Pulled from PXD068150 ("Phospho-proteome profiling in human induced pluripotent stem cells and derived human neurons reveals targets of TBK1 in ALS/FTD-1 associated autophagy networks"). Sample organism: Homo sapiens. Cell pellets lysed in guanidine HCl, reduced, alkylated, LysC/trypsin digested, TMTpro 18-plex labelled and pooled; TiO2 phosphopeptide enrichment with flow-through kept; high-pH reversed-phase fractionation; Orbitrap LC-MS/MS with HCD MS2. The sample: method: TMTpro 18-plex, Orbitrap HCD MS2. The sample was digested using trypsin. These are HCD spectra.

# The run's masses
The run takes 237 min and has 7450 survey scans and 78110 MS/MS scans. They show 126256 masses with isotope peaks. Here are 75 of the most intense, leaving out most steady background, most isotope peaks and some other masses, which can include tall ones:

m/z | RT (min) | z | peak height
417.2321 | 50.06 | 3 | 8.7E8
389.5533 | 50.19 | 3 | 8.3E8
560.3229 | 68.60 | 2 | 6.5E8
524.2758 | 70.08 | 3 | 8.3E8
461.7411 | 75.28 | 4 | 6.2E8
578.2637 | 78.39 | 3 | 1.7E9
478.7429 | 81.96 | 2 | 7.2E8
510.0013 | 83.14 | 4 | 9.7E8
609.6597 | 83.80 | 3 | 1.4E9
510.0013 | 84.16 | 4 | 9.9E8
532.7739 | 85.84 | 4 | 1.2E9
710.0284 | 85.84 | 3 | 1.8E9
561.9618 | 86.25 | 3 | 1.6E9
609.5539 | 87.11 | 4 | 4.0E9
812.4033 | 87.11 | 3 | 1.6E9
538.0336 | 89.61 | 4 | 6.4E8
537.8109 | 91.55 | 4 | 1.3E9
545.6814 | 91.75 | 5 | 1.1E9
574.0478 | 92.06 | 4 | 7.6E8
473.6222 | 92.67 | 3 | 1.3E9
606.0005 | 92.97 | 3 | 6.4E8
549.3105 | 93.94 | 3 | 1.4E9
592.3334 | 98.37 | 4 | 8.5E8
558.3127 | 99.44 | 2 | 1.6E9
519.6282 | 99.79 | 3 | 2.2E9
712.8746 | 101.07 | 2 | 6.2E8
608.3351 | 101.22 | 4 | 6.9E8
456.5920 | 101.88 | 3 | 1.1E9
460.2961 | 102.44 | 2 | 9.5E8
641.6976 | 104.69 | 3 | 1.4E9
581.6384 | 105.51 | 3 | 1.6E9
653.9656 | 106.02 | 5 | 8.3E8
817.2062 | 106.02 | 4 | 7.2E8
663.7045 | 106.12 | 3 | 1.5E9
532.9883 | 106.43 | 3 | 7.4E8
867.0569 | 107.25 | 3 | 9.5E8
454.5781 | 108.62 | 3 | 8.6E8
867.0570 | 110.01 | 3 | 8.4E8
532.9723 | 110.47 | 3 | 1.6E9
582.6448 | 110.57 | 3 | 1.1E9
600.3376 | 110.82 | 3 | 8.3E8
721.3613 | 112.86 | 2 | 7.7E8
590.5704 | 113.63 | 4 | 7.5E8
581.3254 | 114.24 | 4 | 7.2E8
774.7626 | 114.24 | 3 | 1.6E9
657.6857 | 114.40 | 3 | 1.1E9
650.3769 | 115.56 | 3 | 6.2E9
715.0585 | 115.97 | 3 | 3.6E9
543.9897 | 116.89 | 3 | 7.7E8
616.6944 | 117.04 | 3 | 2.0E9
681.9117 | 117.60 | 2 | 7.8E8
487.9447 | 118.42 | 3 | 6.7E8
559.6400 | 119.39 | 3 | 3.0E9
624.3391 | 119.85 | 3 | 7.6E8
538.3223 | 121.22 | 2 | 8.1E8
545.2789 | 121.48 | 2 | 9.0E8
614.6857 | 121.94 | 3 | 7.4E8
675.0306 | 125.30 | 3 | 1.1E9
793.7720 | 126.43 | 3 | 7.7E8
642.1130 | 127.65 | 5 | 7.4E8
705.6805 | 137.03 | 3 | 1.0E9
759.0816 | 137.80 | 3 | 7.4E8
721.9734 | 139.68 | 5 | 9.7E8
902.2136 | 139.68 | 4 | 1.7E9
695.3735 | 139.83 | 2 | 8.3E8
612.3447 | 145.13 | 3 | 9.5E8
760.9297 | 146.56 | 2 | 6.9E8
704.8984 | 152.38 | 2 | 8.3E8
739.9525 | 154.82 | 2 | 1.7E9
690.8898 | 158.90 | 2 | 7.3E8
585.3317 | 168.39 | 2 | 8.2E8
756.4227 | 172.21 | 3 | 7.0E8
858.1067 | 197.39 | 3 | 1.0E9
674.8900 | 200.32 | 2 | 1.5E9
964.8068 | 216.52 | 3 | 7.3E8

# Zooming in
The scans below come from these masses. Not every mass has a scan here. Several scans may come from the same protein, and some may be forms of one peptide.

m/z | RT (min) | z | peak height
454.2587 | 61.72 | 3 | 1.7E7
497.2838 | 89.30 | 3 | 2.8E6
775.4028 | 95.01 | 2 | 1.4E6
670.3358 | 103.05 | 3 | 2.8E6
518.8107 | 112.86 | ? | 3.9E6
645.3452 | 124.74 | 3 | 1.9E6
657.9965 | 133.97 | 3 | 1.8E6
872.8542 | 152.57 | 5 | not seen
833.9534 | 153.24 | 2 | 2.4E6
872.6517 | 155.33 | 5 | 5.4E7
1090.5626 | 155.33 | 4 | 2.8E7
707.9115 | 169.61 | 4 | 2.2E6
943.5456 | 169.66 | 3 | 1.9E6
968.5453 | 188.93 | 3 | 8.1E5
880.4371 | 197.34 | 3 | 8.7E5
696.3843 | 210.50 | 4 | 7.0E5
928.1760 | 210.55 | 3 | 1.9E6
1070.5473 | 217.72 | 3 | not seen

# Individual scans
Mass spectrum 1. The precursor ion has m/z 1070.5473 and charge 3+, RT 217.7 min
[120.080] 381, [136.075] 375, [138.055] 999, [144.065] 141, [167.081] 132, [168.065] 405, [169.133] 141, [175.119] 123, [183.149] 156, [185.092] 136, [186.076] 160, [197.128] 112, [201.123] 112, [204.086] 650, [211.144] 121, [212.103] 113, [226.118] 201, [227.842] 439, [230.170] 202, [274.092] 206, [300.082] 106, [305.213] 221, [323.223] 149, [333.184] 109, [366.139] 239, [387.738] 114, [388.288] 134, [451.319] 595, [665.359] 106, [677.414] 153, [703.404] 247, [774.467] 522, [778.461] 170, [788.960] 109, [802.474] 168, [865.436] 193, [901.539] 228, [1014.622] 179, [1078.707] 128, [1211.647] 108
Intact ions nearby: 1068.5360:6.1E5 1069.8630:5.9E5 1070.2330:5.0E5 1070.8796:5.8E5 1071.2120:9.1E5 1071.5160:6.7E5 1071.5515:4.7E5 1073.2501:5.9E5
Peak annotations:
  451.319 y1 +K(tmtpro)
  677.414 y3 +PE
  774.467 y4 +P
  387.738 y4^2
  703.404 b4
  802.474 b5 +V
  901.539 b6 +V
  1014.622 b7 +I
  120.080 imm(F)
  136.075 imm(Y)
  305.213 tag ion
Likeliest peptide: (tmtpro)-GNVQVVIPFLTESYSSS(ph)QDPPEK(tmtpro) (25%); alternatively (tmtpro)-GNVQVVIPFLTESYSS(ph)SQDPPEK(tmtpro) (20%); alternatively (tmtpro)-GNVQVVIPFLTESYS(ph)SSQDPPEK(tmtpro) (20%); alternatively (tmtpro)-GNVQVVIPFLTES(ph)YSSSQDPPEK(tmtpro) (10%); alternatively another sequence or form (25%)
These differ only in where the modification sits.
Protein: Ubiquitin-like modifier-activating enzyme 1 (UBA1, P22314), if the peptide is right

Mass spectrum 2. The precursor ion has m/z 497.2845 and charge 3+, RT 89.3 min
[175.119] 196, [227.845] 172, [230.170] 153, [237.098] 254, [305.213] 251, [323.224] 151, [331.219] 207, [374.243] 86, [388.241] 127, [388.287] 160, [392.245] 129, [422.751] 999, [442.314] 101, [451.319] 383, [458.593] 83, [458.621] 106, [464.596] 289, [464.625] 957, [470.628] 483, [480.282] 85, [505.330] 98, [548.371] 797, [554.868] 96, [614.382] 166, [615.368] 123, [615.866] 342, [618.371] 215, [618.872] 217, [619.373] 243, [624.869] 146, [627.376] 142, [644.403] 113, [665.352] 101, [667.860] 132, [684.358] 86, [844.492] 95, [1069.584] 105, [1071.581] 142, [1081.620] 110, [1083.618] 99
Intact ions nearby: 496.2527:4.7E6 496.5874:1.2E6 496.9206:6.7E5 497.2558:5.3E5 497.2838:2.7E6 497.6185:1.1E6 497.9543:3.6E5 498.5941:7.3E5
Peak annotations:
  451.319 y1 +K(tmtpro)
  548.371 y2 +P
  392.245 b1 +(tmtpro)-S
  505.330 b2 +L
  331.219 b3^2 +R
  388.241 b4^2 +N
  644.403 b3-NH3
  844.492 b5-H3PO4
  422.751 b5-H3PO4^2
  464.625 precursor-H3PO4^3
  305.213 tag ion
Likeliest peptide: (tmtpro)-SLRNS(ph)PK(tmtpro) (99%)
Protein: BRD4-interacting chromatin-remodeling complex-associated protein-like (BICRAL, Q6AI39)

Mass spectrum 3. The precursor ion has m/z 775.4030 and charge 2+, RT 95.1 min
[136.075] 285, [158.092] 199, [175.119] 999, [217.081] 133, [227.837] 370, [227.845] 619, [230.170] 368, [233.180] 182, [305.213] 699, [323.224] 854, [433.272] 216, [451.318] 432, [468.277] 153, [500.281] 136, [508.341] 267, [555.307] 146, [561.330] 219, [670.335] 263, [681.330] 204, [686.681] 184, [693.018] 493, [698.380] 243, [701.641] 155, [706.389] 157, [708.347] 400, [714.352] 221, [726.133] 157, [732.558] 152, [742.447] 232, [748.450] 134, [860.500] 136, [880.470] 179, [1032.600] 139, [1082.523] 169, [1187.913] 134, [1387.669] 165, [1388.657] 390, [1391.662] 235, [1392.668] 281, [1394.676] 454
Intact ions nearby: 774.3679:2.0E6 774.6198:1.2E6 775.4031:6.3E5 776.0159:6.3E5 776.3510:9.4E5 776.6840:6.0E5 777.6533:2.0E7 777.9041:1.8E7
Peak annotations:
  451.318 y1 +K(tmtpro)
  508.341 y2 +G
  880.470 y5 +NEE
  1082.523 y7 +SD
  468.277 b1 +(tmtpro)-Y
  555.307 b2 +S
  670.335 b3 +D
  136.075 imm(Y)
  305.213 tag ion
Likeliest peptide: (tmtpro)-YSDNEEGK(tmtpro) (99%)
Protein: Lamina-associated polypeptide 2, isoform alpha (TMPO, P42166)

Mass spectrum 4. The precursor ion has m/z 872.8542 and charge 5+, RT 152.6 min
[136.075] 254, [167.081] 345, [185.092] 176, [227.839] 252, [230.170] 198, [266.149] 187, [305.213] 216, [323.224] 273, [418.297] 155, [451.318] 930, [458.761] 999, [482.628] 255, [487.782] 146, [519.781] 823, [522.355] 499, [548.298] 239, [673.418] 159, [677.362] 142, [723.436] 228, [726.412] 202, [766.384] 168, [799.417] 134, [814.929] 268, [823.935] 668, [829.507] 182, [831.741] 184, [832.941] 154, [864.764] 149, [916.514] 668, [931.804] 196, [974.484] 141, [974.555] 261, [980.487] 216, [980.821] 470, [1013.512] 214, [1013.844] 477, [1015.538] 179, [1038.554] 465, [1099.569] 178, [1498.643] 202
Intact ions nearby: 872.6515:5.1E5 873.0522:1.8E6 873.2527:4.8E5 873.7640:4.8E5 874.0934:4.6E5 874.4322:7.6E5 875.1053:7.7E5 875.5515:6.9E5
Peak annotations:
  451.318 y1 +K(tmtpro)
  522.355 y2 +A
  726.412 y4 +GM(ox)
  1038.554 y7 +PTN
  519.781 y7^2
  916.514 b6
  458.761 b6^2
  723.436 b8^2 +PK(tmtpro)
  482.628 b8^3
  980.487 b22^3
  1013.512 b23^3 +V
  974.555 y7-CH4SO
  487.782 y7-CH4SO^2
  1015.538 b14-H3PO4^2
  167.081 PS-H2O internal
  185.092 PS internal
  305.213 tag ion
  980.821 b22^3 M+1
  1013.844 b23^3 M+1
Likeliest peptide: (tmtpro)-RVSGPDPK(tmtpro)PGSNC(cam)S(ph)PAQSVLSEVPSVPTNGM(ox)AK(tmtpro) isolated at M+1 (65%); alternatively (tmtpro)-RVSGPDPK(tmtpro)PGS(ph)NC(cam)SPAQSVLSEVPSVPTNGM(ox)AK(tmtpro) isolated at M+1 (15%); alternatively another sequence or form (20%)
These differ only in where the modification sits.
Protein: Ubiquitin-like modifier-activating enzyme 1 (UBA1, P22314), if the peptide is right

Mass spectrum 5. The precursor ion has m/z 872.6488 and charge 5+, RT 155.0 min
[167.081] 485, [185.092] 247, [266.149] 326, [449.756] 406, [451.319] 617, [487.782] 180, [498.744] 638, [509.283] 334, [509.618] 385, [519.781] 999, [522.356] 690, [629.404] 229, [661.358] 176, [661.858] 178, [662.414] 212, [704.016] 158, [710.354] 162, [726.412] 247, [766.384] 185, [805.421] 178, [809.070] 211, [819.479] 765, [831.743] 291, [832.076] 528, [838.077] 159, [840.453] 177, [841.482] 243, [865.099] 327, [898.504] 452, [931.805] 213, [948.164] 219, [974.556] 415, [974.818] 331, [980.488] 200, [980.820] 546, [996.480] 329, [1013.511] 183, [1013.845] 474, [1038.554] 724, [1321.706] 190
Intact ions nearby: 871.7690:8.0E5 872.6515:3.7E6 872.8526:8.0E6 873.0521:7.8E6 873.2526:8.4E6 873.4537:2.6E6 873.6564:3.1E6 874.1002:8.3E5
Peak annotations:
  451.319 y1 +K(tmtpro)
  522.356 y2 +A
  726.412 y4 +GM(ox)
  840.453 y5 +N
  1038.554 y7 +PT
  519.781 y7^2
  1321.706 y10 +PSV
  661.358 y10^2
  996.480 b6
  498.744 b6^2
  509.283 b8^3 +PK(tmtpro)
  980.488 b22^3
  1013.511 b23^3 +V
  662.414 y4-CH4SO
  974.556 y7-CH4SO
  487.782 y7-CH4SO^2
  629.404 b3-H3PO4
  710.354 b3-NH3
  766.384 b4-H2O
  898.504 b6-H3PO4
  449.756 b6-H3PO4^2
  167.081 SP-H2O internal
  185.092 SP internal
  509.618 b8^3 M+1
  661.858 y10^2 M+1
  980.820 b22^3 M+1
  1013.845 b23^3 M+1
Likeliest peptide: (tmtpro)-RVS(ph)GPDPK(tmtpro)PGSNC(cam)SPAQSVLSEVPSVPTNGM(ox)AK(tmtpro) (90%)
Protein: Ubiquitin-like modifier-activating enzyme 1 (UBA1, P22314)

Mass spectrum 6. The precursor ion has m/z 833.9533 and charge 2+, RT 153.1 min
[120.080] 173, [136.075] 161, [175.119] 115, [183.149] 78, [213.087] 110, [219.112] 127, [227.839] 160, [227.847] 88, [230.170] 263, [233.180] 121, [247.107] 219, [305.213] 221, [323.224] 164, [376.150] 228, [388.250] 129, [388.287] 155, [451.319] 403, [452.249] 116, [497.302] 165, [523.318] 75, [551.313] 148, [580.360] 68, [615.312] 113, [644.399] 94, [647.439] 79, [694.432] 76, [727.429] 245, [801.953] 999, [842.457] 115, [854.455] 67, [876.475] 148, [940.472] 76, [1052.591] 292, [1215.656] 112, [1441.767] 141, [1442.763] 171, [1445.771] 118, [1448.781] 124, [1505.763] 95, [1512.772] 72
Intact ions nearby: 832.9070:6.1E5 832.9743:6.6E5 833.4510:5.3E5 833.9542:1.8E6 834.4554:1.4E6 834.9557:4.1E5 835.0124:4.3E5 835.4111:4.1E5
Peak annotations:
  451.319 y1 +K(tmtpro)
  580.360 y2 +E
  727.429 y3 +F
  842.457 y4 +D
  1052.591 y6 +PI
  1215.656 y7 +Y
  452.249 b1 +(tmtpro)-M(ox)
  615.312 b2 +Y
  940.472 b5 +PID
  551.313 b2-CH4SO
  876.475 b5-CH4SO
  801.953 precursor-CH4SO^2
  120.080 imm(F)
  136.075 imm(Y)
  305.213 tag ion
Likeliest peptide: (tmtpro)-M(ox)YPIDFEK(tmtpro) (99%)
Protein: Ubiquitin-like modifier-activating enzyme 1 (UBA1, P22314)

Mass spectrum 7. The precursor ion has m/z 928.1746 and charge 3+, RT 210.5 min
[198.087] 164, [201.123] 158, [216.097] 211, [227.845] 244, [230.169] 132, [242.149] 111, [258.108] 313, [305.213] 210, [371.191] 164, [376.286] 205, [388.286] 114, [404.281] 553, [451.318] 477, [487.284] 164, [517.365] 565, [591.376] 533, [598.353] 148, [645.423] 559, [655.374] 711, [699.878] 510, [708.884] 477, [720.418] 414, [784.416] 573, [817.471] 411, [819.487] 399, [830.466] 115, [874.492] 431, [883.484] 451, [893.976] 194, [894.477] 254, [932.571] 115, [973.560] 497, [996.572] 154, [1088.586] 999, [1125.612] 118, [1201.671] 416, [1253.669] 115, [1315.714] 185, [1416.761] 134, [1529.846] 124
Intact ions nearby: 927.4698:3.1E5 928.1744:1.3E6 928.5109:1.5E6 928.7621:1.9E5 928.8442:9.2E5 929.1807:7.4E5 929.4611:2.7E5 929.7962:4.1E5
Peak annotations:
  451.318 y1 +K(tmtpro)
  598.353 y2 +M(ox)
  655.374 y3 +G
  784.416 y4 +E
  883.484 y5 +V
  996.572 y6 +I
  1125.612 y7 +E
  1253.669 y8 +Q
  404.281 b1 +(tmtpro)-V
  517.365 b2 +I
  645.423 b3 +Q
  817.471 b5 +GD
  874.492 b6 +G
  973.560 b7 +V
  1088.586 b8 +D
  1201.671 b9 +I
  1315.714 b10 +N
  1416.761 b11 +T
  1529.846 b12 +L
  591.376 y3-CH4SO
  720.418 y4-CH4SO
  819.487 y5-CH4SO
  932.571 y6-CH4SO
  376.286 a1
  198.087 NT-H2O internal
  216.097 NT internal
  242.149 IQ internal
  258.108 QE internal
  371.191 LQE internal
  305.213 tag ion
Likeliest peptide: (tmtpro)-VIQGDGVDINTLQEIVEGM(ox)K(tmtpro) (99%)
Protein: Nicotinamide phosphoribosyltransferase (NAMPT, P43490)

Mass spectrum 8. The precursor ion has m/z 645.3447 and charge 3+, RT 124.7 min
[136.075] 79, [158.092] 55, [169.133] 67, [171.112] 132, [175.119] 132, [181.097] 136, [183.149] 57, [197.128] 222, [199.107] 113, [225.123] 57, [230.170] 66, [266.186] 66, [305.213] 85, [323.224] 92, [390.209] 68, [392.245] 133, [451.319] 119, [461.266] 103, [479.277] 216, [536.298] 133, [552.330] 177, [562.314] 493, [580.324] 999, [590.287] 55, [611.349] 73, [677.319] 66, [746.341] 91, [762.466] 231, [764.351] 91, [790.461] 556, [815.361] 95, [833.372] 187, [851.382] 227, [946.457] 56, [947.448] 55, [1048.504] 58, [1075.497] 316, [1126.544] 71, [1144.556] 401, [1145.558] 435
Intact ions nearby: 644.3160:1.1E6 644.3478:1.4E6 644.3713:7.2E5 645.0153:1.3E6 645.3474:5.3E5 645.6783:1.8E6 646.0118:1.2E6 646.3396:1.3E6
Peak annotations: no ion series assigned
Likeliest peptide: unidentified

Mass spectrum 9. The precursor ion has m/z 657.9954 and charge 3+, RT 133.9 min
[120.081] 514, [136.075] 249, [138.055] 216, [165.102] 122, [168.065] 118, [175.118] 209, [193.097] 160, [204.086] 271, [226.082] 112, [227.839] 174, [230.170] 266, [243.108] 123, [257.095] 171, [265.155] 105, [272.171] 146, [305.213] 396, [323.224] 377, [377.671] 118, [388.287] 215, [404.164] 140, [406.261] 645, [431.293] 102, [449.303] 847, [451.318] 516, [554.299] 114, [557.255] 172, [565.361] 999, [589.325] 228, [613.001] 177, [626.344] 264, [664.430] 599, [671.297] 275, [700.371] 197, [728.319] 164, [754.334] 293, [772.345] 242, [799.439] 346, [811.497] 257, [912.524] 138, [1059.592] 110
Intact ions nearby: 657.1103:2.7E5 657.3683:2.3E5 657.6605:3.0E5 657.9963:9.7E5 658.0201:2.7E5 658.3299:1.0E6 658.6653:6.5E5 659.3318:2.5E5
Peak annotations:
  451.318 y1 +K(tmtpro)
  565.361 y2 +N
  664.430 y3 +V
  811.497 y4 +F
  406.261 b1 +(tmtpro)-T
  557.255 b2 +C(triox)
  671.297 b3 +N
  772.345 b4 +T
  754.334 b4-H2O
  243.108 NQ internal
  120.081 imm(F)
  305.213 tag ion
Likeliest peptide: (tmtpro)-TC(triox)NTM(ox)NQFVNK(tmtpro) (90%)
Protein: COP9 signalosome complex subunit 6 (COPS6, Q7L5N1)

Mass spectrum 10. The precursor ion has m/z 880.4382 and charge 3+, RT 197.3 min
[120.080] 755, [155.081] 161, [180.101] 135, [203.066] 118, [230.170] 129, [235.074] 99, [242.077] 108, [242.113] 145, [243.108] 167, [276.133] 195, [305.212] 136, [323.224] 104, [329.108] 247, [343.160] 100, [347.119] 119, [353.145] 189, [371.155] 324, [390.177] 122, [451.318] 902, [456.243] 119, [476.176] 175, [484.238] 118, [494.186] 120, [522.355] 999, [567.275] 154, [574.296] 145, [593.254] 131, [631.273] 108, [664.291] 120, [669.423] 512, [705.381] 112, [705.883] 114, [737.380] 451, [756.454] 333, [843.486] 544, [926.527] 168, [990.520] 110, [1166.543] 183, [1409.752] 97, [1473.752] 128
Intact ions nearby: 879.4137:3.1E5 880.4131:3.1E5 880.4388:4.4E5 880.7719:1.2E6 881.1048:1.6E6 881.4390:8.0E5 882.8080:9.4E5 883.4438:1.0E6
Peak annotations:
  451.318 y1 +K(tmtpro)
  522.355 y2 +A
  669.423 y3 +F
  756.454 y4 +S
  843.486 y5 +S
  990.520 y6 +M(ox)
  1473.752 y11
  737.380 y11^2
  203.066 b2 +DS
  347.119 b4 +GS
  494.186 b5 +F
  593.254 b6 +V
  664.291 b7 +A
  1166.543 b11
  926.527 y6-CH4SO
  1409.752 y11-CH4SO
  705.381 y11-CH4SO^2
  242.077 b3-H2O
  329.108 b4-H2O
  476.176 b5-H2O
  155.081 PG internal
  235.074 M(ox)S internal
  242.113 PGS internal
  243.108 QN internal
  276.133 FQ internal
  371.155 PGSE internal
  390.177 FQN internal
  484.238 PGSEL internal
  631.273 PGSELM(ox) internal
  120.080 imm(F)
  305.212 tag ion
  705.883 y11-CH4SO^2 M+1
Likeliest peptide: DSGSFVAFQNIPGSELM(ox)SSFAK(tmtpro) (98%)
Protein: Lamina-associated polypeptide 2, isoform alpha (TMPO, P42166)

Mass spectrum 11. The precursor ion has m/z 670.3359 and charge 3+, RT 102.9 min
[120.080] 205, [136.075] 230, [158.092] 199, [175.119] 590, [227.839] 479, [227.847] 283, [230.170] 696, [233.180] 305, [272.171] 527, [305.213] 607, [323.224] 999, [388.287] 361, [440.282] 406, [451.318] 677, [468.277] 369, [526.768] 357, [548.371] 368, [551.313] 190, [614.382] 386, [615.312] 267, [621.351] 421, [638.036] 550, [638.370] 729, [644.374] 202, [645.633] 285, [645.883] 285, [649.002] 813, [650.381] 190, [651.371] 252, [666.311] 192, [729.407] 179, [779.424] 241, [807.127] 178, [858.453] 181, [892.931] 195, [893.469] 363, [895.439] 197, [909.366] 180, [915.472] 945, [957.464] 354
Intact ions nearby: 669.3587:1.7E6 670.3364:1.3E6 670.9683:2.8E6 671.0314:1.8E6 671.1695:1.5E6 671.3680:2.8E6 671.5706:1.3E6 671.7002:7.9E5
Peak annotations:
  451.318 y1 +K(tmtpro)
  614.382 y2 +Y
  729.407 y3 +D
  858.453 y4 +E
  915.472 y5 +G
  526.768 y6^2 +H
  468.277 b1 +(tmtpro)-Y
  615.312 b2 +M(ox)
  957.464 b5 +VEN
  551.313 b2-CH4SO
  650.381 b3-CH4SO
  779.424 b4-CH4SO
  893.469 b5-CH4SO
  440.282 a1
  649.002 precursor-CH4SO^3
  136.075 imm(Y)
  305.213 tag ion
Likeliest peptide: (tmtpro)-YM(ox)VENHGEDYK(tmtpro) (99%)
Protein: Nucleolar protein 16 (NOP16, Q9Y3C1)

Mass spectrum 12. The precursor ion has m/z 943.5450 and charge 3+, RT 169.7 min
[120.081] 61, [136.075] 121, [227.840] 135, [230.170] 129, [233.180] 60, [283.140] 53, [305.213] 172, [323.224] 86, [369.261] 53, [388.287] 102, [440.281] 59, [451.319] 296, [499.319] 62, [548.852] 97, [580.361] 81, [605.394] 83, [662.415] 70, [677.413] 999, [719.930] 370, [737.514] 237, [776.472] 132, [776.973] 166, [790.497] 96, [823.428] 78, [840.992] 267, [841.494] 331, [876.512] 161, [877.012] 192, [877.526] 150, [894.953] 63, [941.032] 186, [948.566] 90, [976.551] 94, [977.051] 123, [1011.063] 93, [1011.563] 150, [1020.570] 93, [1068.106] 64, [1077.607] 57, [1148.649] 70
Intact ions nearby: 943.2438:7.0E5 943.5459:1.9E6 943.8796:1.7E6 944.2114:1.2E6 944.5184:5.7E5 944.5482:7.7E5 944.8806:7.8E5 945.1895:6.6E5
Peak annotations:
  451.319 y1 +K(tmtpro)
  580.361 y2 +E
  677.413 y3 +P
  790.497 y4 +L
  877.526 y5 +S
  948.566 y6 +A
  1077.607 y7 +E
  1148.649 y8 +A
  737.514 b1 +(tmtpro)-K(tmtpro)
  369.261 b1^2
  499.319 b3^2 +PY
  548.852 b4^2 +V
  605.394 b5^2 +L
  662.415 b6^2 +N
  719.930 b7^2 +D
  776.472 b8^2 +L
  840.992 b9^2 +E
  876.512 b10^2 +A
  941.032 b11^2 +E
  976.551 b12^2 +A
  1011.063 b13-H2O^2
  136.075 imm(Y)
  305.213 tag ion
  776.973 b8^2 M+1
  841.494 b9^2 M+1
  877.012 b10^2 M+1
  977.051 b12^2 M+1
  1011.563 b13-H2O^2 M+1
Likeliest peptide: (tmtpro)-K(tmtpro)PYVLNDLEAEASLPEK(tmtpro) (99%)
Protein: Nucleolar protein 16 (NOP16, Q9Y3C1)

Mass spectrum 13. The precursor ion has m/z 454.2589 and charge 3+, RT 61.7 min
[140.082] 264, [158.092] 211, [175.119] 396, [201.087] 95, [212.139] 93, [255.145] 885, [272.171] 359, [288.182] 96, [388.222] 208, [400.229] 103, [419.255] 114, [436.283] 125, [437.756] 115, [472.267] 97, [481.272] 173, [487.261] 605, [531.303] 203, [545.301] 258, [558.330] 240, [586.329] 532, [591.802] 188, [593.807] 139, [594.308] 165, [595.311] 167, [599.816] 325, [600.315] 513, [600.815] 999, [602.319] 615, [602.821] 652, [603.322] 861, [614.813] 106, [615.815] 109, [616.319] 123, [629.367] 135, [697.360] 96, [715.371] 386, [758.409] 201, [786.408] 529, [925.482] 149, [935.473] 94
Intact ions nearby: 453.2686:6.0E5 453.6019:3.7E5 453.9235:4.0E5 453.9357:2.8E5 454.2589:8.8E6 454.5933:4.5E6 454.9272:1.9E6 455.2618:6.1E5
Peak annotations:
  175.119 y1 +R
  272.171 y2 +P
  400.229 y3 +Q
  487.261 y4 +S
  586.329 y5 +V
  715.371 y6 +E
  786.408 y7 +A
  419.255 b1 +(tmtpro)-N
  288.182 b2^2 +R
  388.222 b4^2 +AE
  437.756 b5^2 +V
  481.272 b6^2 +S
  545.301 b7^2 +Q
  158.092 y1-NH3
  255.145 y2-NH3
  697.360 y6-H2O
  925.482 y8-NH3
  558.330 b2-NH3
  629.367 b3-NH3
  758.409 b4-NH3
  472.267 b6-H2O^2
  201.087 AE internal
Likeliest peptide: (tmtpro)-NRAEVSQPR (99%)
Protein: Ubiquitin-like modifier-activating enzyme 1 (UBA1, P22314)

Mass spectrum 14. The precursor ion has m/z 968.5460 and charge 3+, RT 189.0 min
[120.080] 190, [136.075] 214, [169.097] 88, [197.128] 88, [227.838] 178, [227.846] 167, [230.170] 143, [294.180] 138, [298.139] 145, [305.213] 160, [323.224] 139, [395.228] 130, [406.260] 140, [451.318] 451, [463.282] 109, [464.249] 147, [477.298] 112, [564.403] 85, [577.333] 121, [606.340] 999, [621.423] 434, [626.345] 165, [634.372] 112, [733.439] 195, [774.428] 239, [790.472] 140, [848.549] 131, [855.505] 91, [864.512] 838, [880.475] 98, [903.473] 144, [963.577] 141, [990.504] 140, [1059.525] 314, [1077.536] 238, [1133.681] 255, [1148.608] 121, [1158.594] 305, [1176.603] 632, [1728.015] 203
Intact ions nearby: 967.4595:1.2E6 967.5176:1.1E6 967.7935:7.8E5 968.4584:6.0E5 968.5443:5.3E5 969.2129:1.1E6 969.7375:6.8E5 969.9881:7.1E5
Peak annotations:
  451.318 y1 +K(tmtpro)
  564.403 y2 +L
  621.423 y3 +G
  848.549 y5 +NL
  963.577 y6 +D
  1133.681 y8 +GI
  1728.015 y14
  864.512 y14^2
  406.260 b1 +(tmtpro)-T
  477.298 b2 +A
  606.340 b3 +E
  774.428 b5 +PA
  903.473 b6 +E
  990.504 b7 +S
  1077.536 b8 +S
  1176.603 b9 +V
  855.505 y14-H2O^2
  1059.525 b8-H2O
  1158.594 b9-H2O
  1148.608 a9
  169.097 PA internal
  197.128 VP internal
  294.180 VPP internal
  298.139 AEP internal
  395.228 PPVT internal
  305.213 tag ion
Likeliest peptide: (tmtpro)-TAEPAESSVPPVTSIGIDNLGLK(tmtpro) (99%)
Protein: Solute carrier family 35 member F2 (SLC35F2, Q8IXU6)

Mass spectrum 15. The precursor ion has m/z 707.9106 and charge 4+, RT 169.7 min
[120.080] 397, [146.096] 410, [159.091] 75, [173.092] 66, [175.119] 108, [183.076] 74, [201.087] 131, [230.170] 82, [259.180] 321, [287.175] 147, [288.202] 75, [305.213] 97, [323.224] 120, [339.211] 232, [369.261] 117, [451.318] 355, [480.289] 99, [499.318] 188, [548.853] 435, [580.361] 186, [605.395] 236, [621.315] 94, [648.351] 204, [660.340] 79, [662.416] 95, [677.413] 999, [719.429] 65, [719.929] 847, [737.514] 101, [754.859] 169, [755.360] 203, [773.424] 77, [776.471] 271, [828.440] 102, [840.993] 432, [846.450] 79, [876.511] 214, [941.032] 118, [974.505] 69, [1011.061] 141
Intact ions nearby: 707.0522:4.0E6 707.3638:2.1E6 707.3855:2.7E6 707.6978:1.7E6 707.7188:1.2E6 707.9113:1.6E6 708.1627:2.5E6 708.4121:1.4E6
Same neutral mass as scan 12, in a different charge state and at about the same time. The peaks in common include that scan's b7^2, b8^2, b9^2, b10^2, b11^2, y1, y2 and y3.
Peak annotations:
  451.318 y1 +K(tmtpro)
  580.361 y2 +E
  677.413 y3 +P
  339.211 y3^2
  737.514 b1 +(tmtpro)-K(tmtpro)
  369.261 b1^2
  499.318 b3^2 +PY
  548.853 b4^2 +V
  605.395 b5^2 +L
  662.416 b6^2 +N
  719.929 b7^2 +D
  776.471 b8^2 +L
  840.993 b9^2 +E
  876.511 b10^2 +A
  941.032 b11^2 +E
  1011.061 b13-H2O^2
  173.092 EA-CO internal
  183.076 EA-H2O internal
  201.087 EA internal
  305.213 tag ion
Likeliest peptide: (tmtpro)-K(tmtpro)PYVLNDLEAEASLPEK(tmtpro) (99%)
Protein: Nucleolar protein 16 (NOP16, Q9Y3C1)

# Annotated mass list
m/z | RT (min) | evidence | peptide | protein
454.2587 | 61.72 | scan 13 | (tmtpro)-NRAEVSQPR | UBA1
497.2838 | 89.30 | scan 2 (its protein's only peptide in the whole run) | (tmtpro)-SLRNS(ph)PK(tmtpro) | BICRAL (rests on one peptide)
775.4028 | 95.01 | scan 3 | (tmtpro)-YSDNEEGK(tmtpro) | TMPO
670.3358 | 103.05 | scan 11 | (tmtpro)-YM(ox)VENHGEDYK(tmtpro) | NOP16
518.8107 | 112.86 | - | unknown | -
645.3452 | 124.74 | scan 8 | unknown | -
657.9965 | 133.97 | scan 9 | (tmtpro)-TC(triox)NTM(ox)NQFVNK(tmtpro) | COPS6
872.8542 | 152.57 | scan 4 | (tmtpro)-RVSGPDPK(tmtpro)PGSNC(cam)S(ph)PAQSVLSEVPSVPTNGM(ox)AK(tmtpro) isolated at M+1 (uncertain) | UBA1, if the peptide is right
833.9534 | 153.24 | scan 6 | (tmtpro)-M(ox)YPIDFEK(tmtpro) | UBA1
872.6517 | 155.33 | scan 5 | (tmtpro)-RVS(ph)GPDPK(tmtpro)PGSNC(cam)SPAQSVLSEVPSVPTNGM(ox)AK(tmtpro) | UBA1
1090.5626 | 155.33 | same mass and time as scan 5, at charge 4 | (tmtpro)-RVS(ph)GPDPK(tmtpro)PGSNC(cam)SPAQSVLSEVPSVPTNGM(ox)AK(tmtpro) | UBA1
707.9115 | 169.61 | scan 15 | (tmtpro)-K(tmtpro)PYVLNDLEAEASLPEK(tmtpro) | NOP16
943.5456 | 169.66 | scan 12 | (tmtpro)-K(tmtpro)PYVLNDLEAEASLPEK(tmtpro) | NOP16
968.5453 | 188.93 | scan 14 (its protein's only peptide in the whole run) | (tmtpro)-TAEPAESSVPPVTSIGIDNLGLK(tmtpro) | SLC35F2 (rests on one peptide)
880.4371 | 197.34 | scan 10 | DSGSFVAFQNIPGSELM(ox)SSFAK(tmtpro) | TMPO
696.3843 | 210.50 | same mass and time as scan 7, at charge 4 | (tmtpro)-VIQGDGVDINTLQEIVEGM(ox)K(tmtpro) | NAMPT
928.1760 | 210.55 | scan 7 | (tmtpro)-VIQGDGVDINTLQEIVEGM(ox)K(tmtpro) | NAMPT
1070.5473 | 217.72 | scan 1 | (tmtpro)-GNVQVVIPFLTESYSSS(ph)QDPPEK(tmtpro) (only a guess) | UBA1, if the peptide is right

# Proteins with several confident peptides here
- Scans 3 and 10: 2 peptides of Lamina-associated polypeptide 2, isoform alpha (TMPO, P42166). These scans cover residues 183-190 and 441-462 of its 694 residues.
- Scans 5, 6 and 13: 3 peptides of Ubiquitin-like modifier-activating enzyme 1 (UBA1, P22314). These scans cover residues 11-43, 126-134 and 844-851 of its 1058 residues. Scans 1 and 4 may belong here too.
- Scans 11, 12 and 15: 2 peptides of Nucleolar protein 16 (NOP16, Q9Y3C1). These scans cover residues 90-106 and 121-131 of its 178 residues.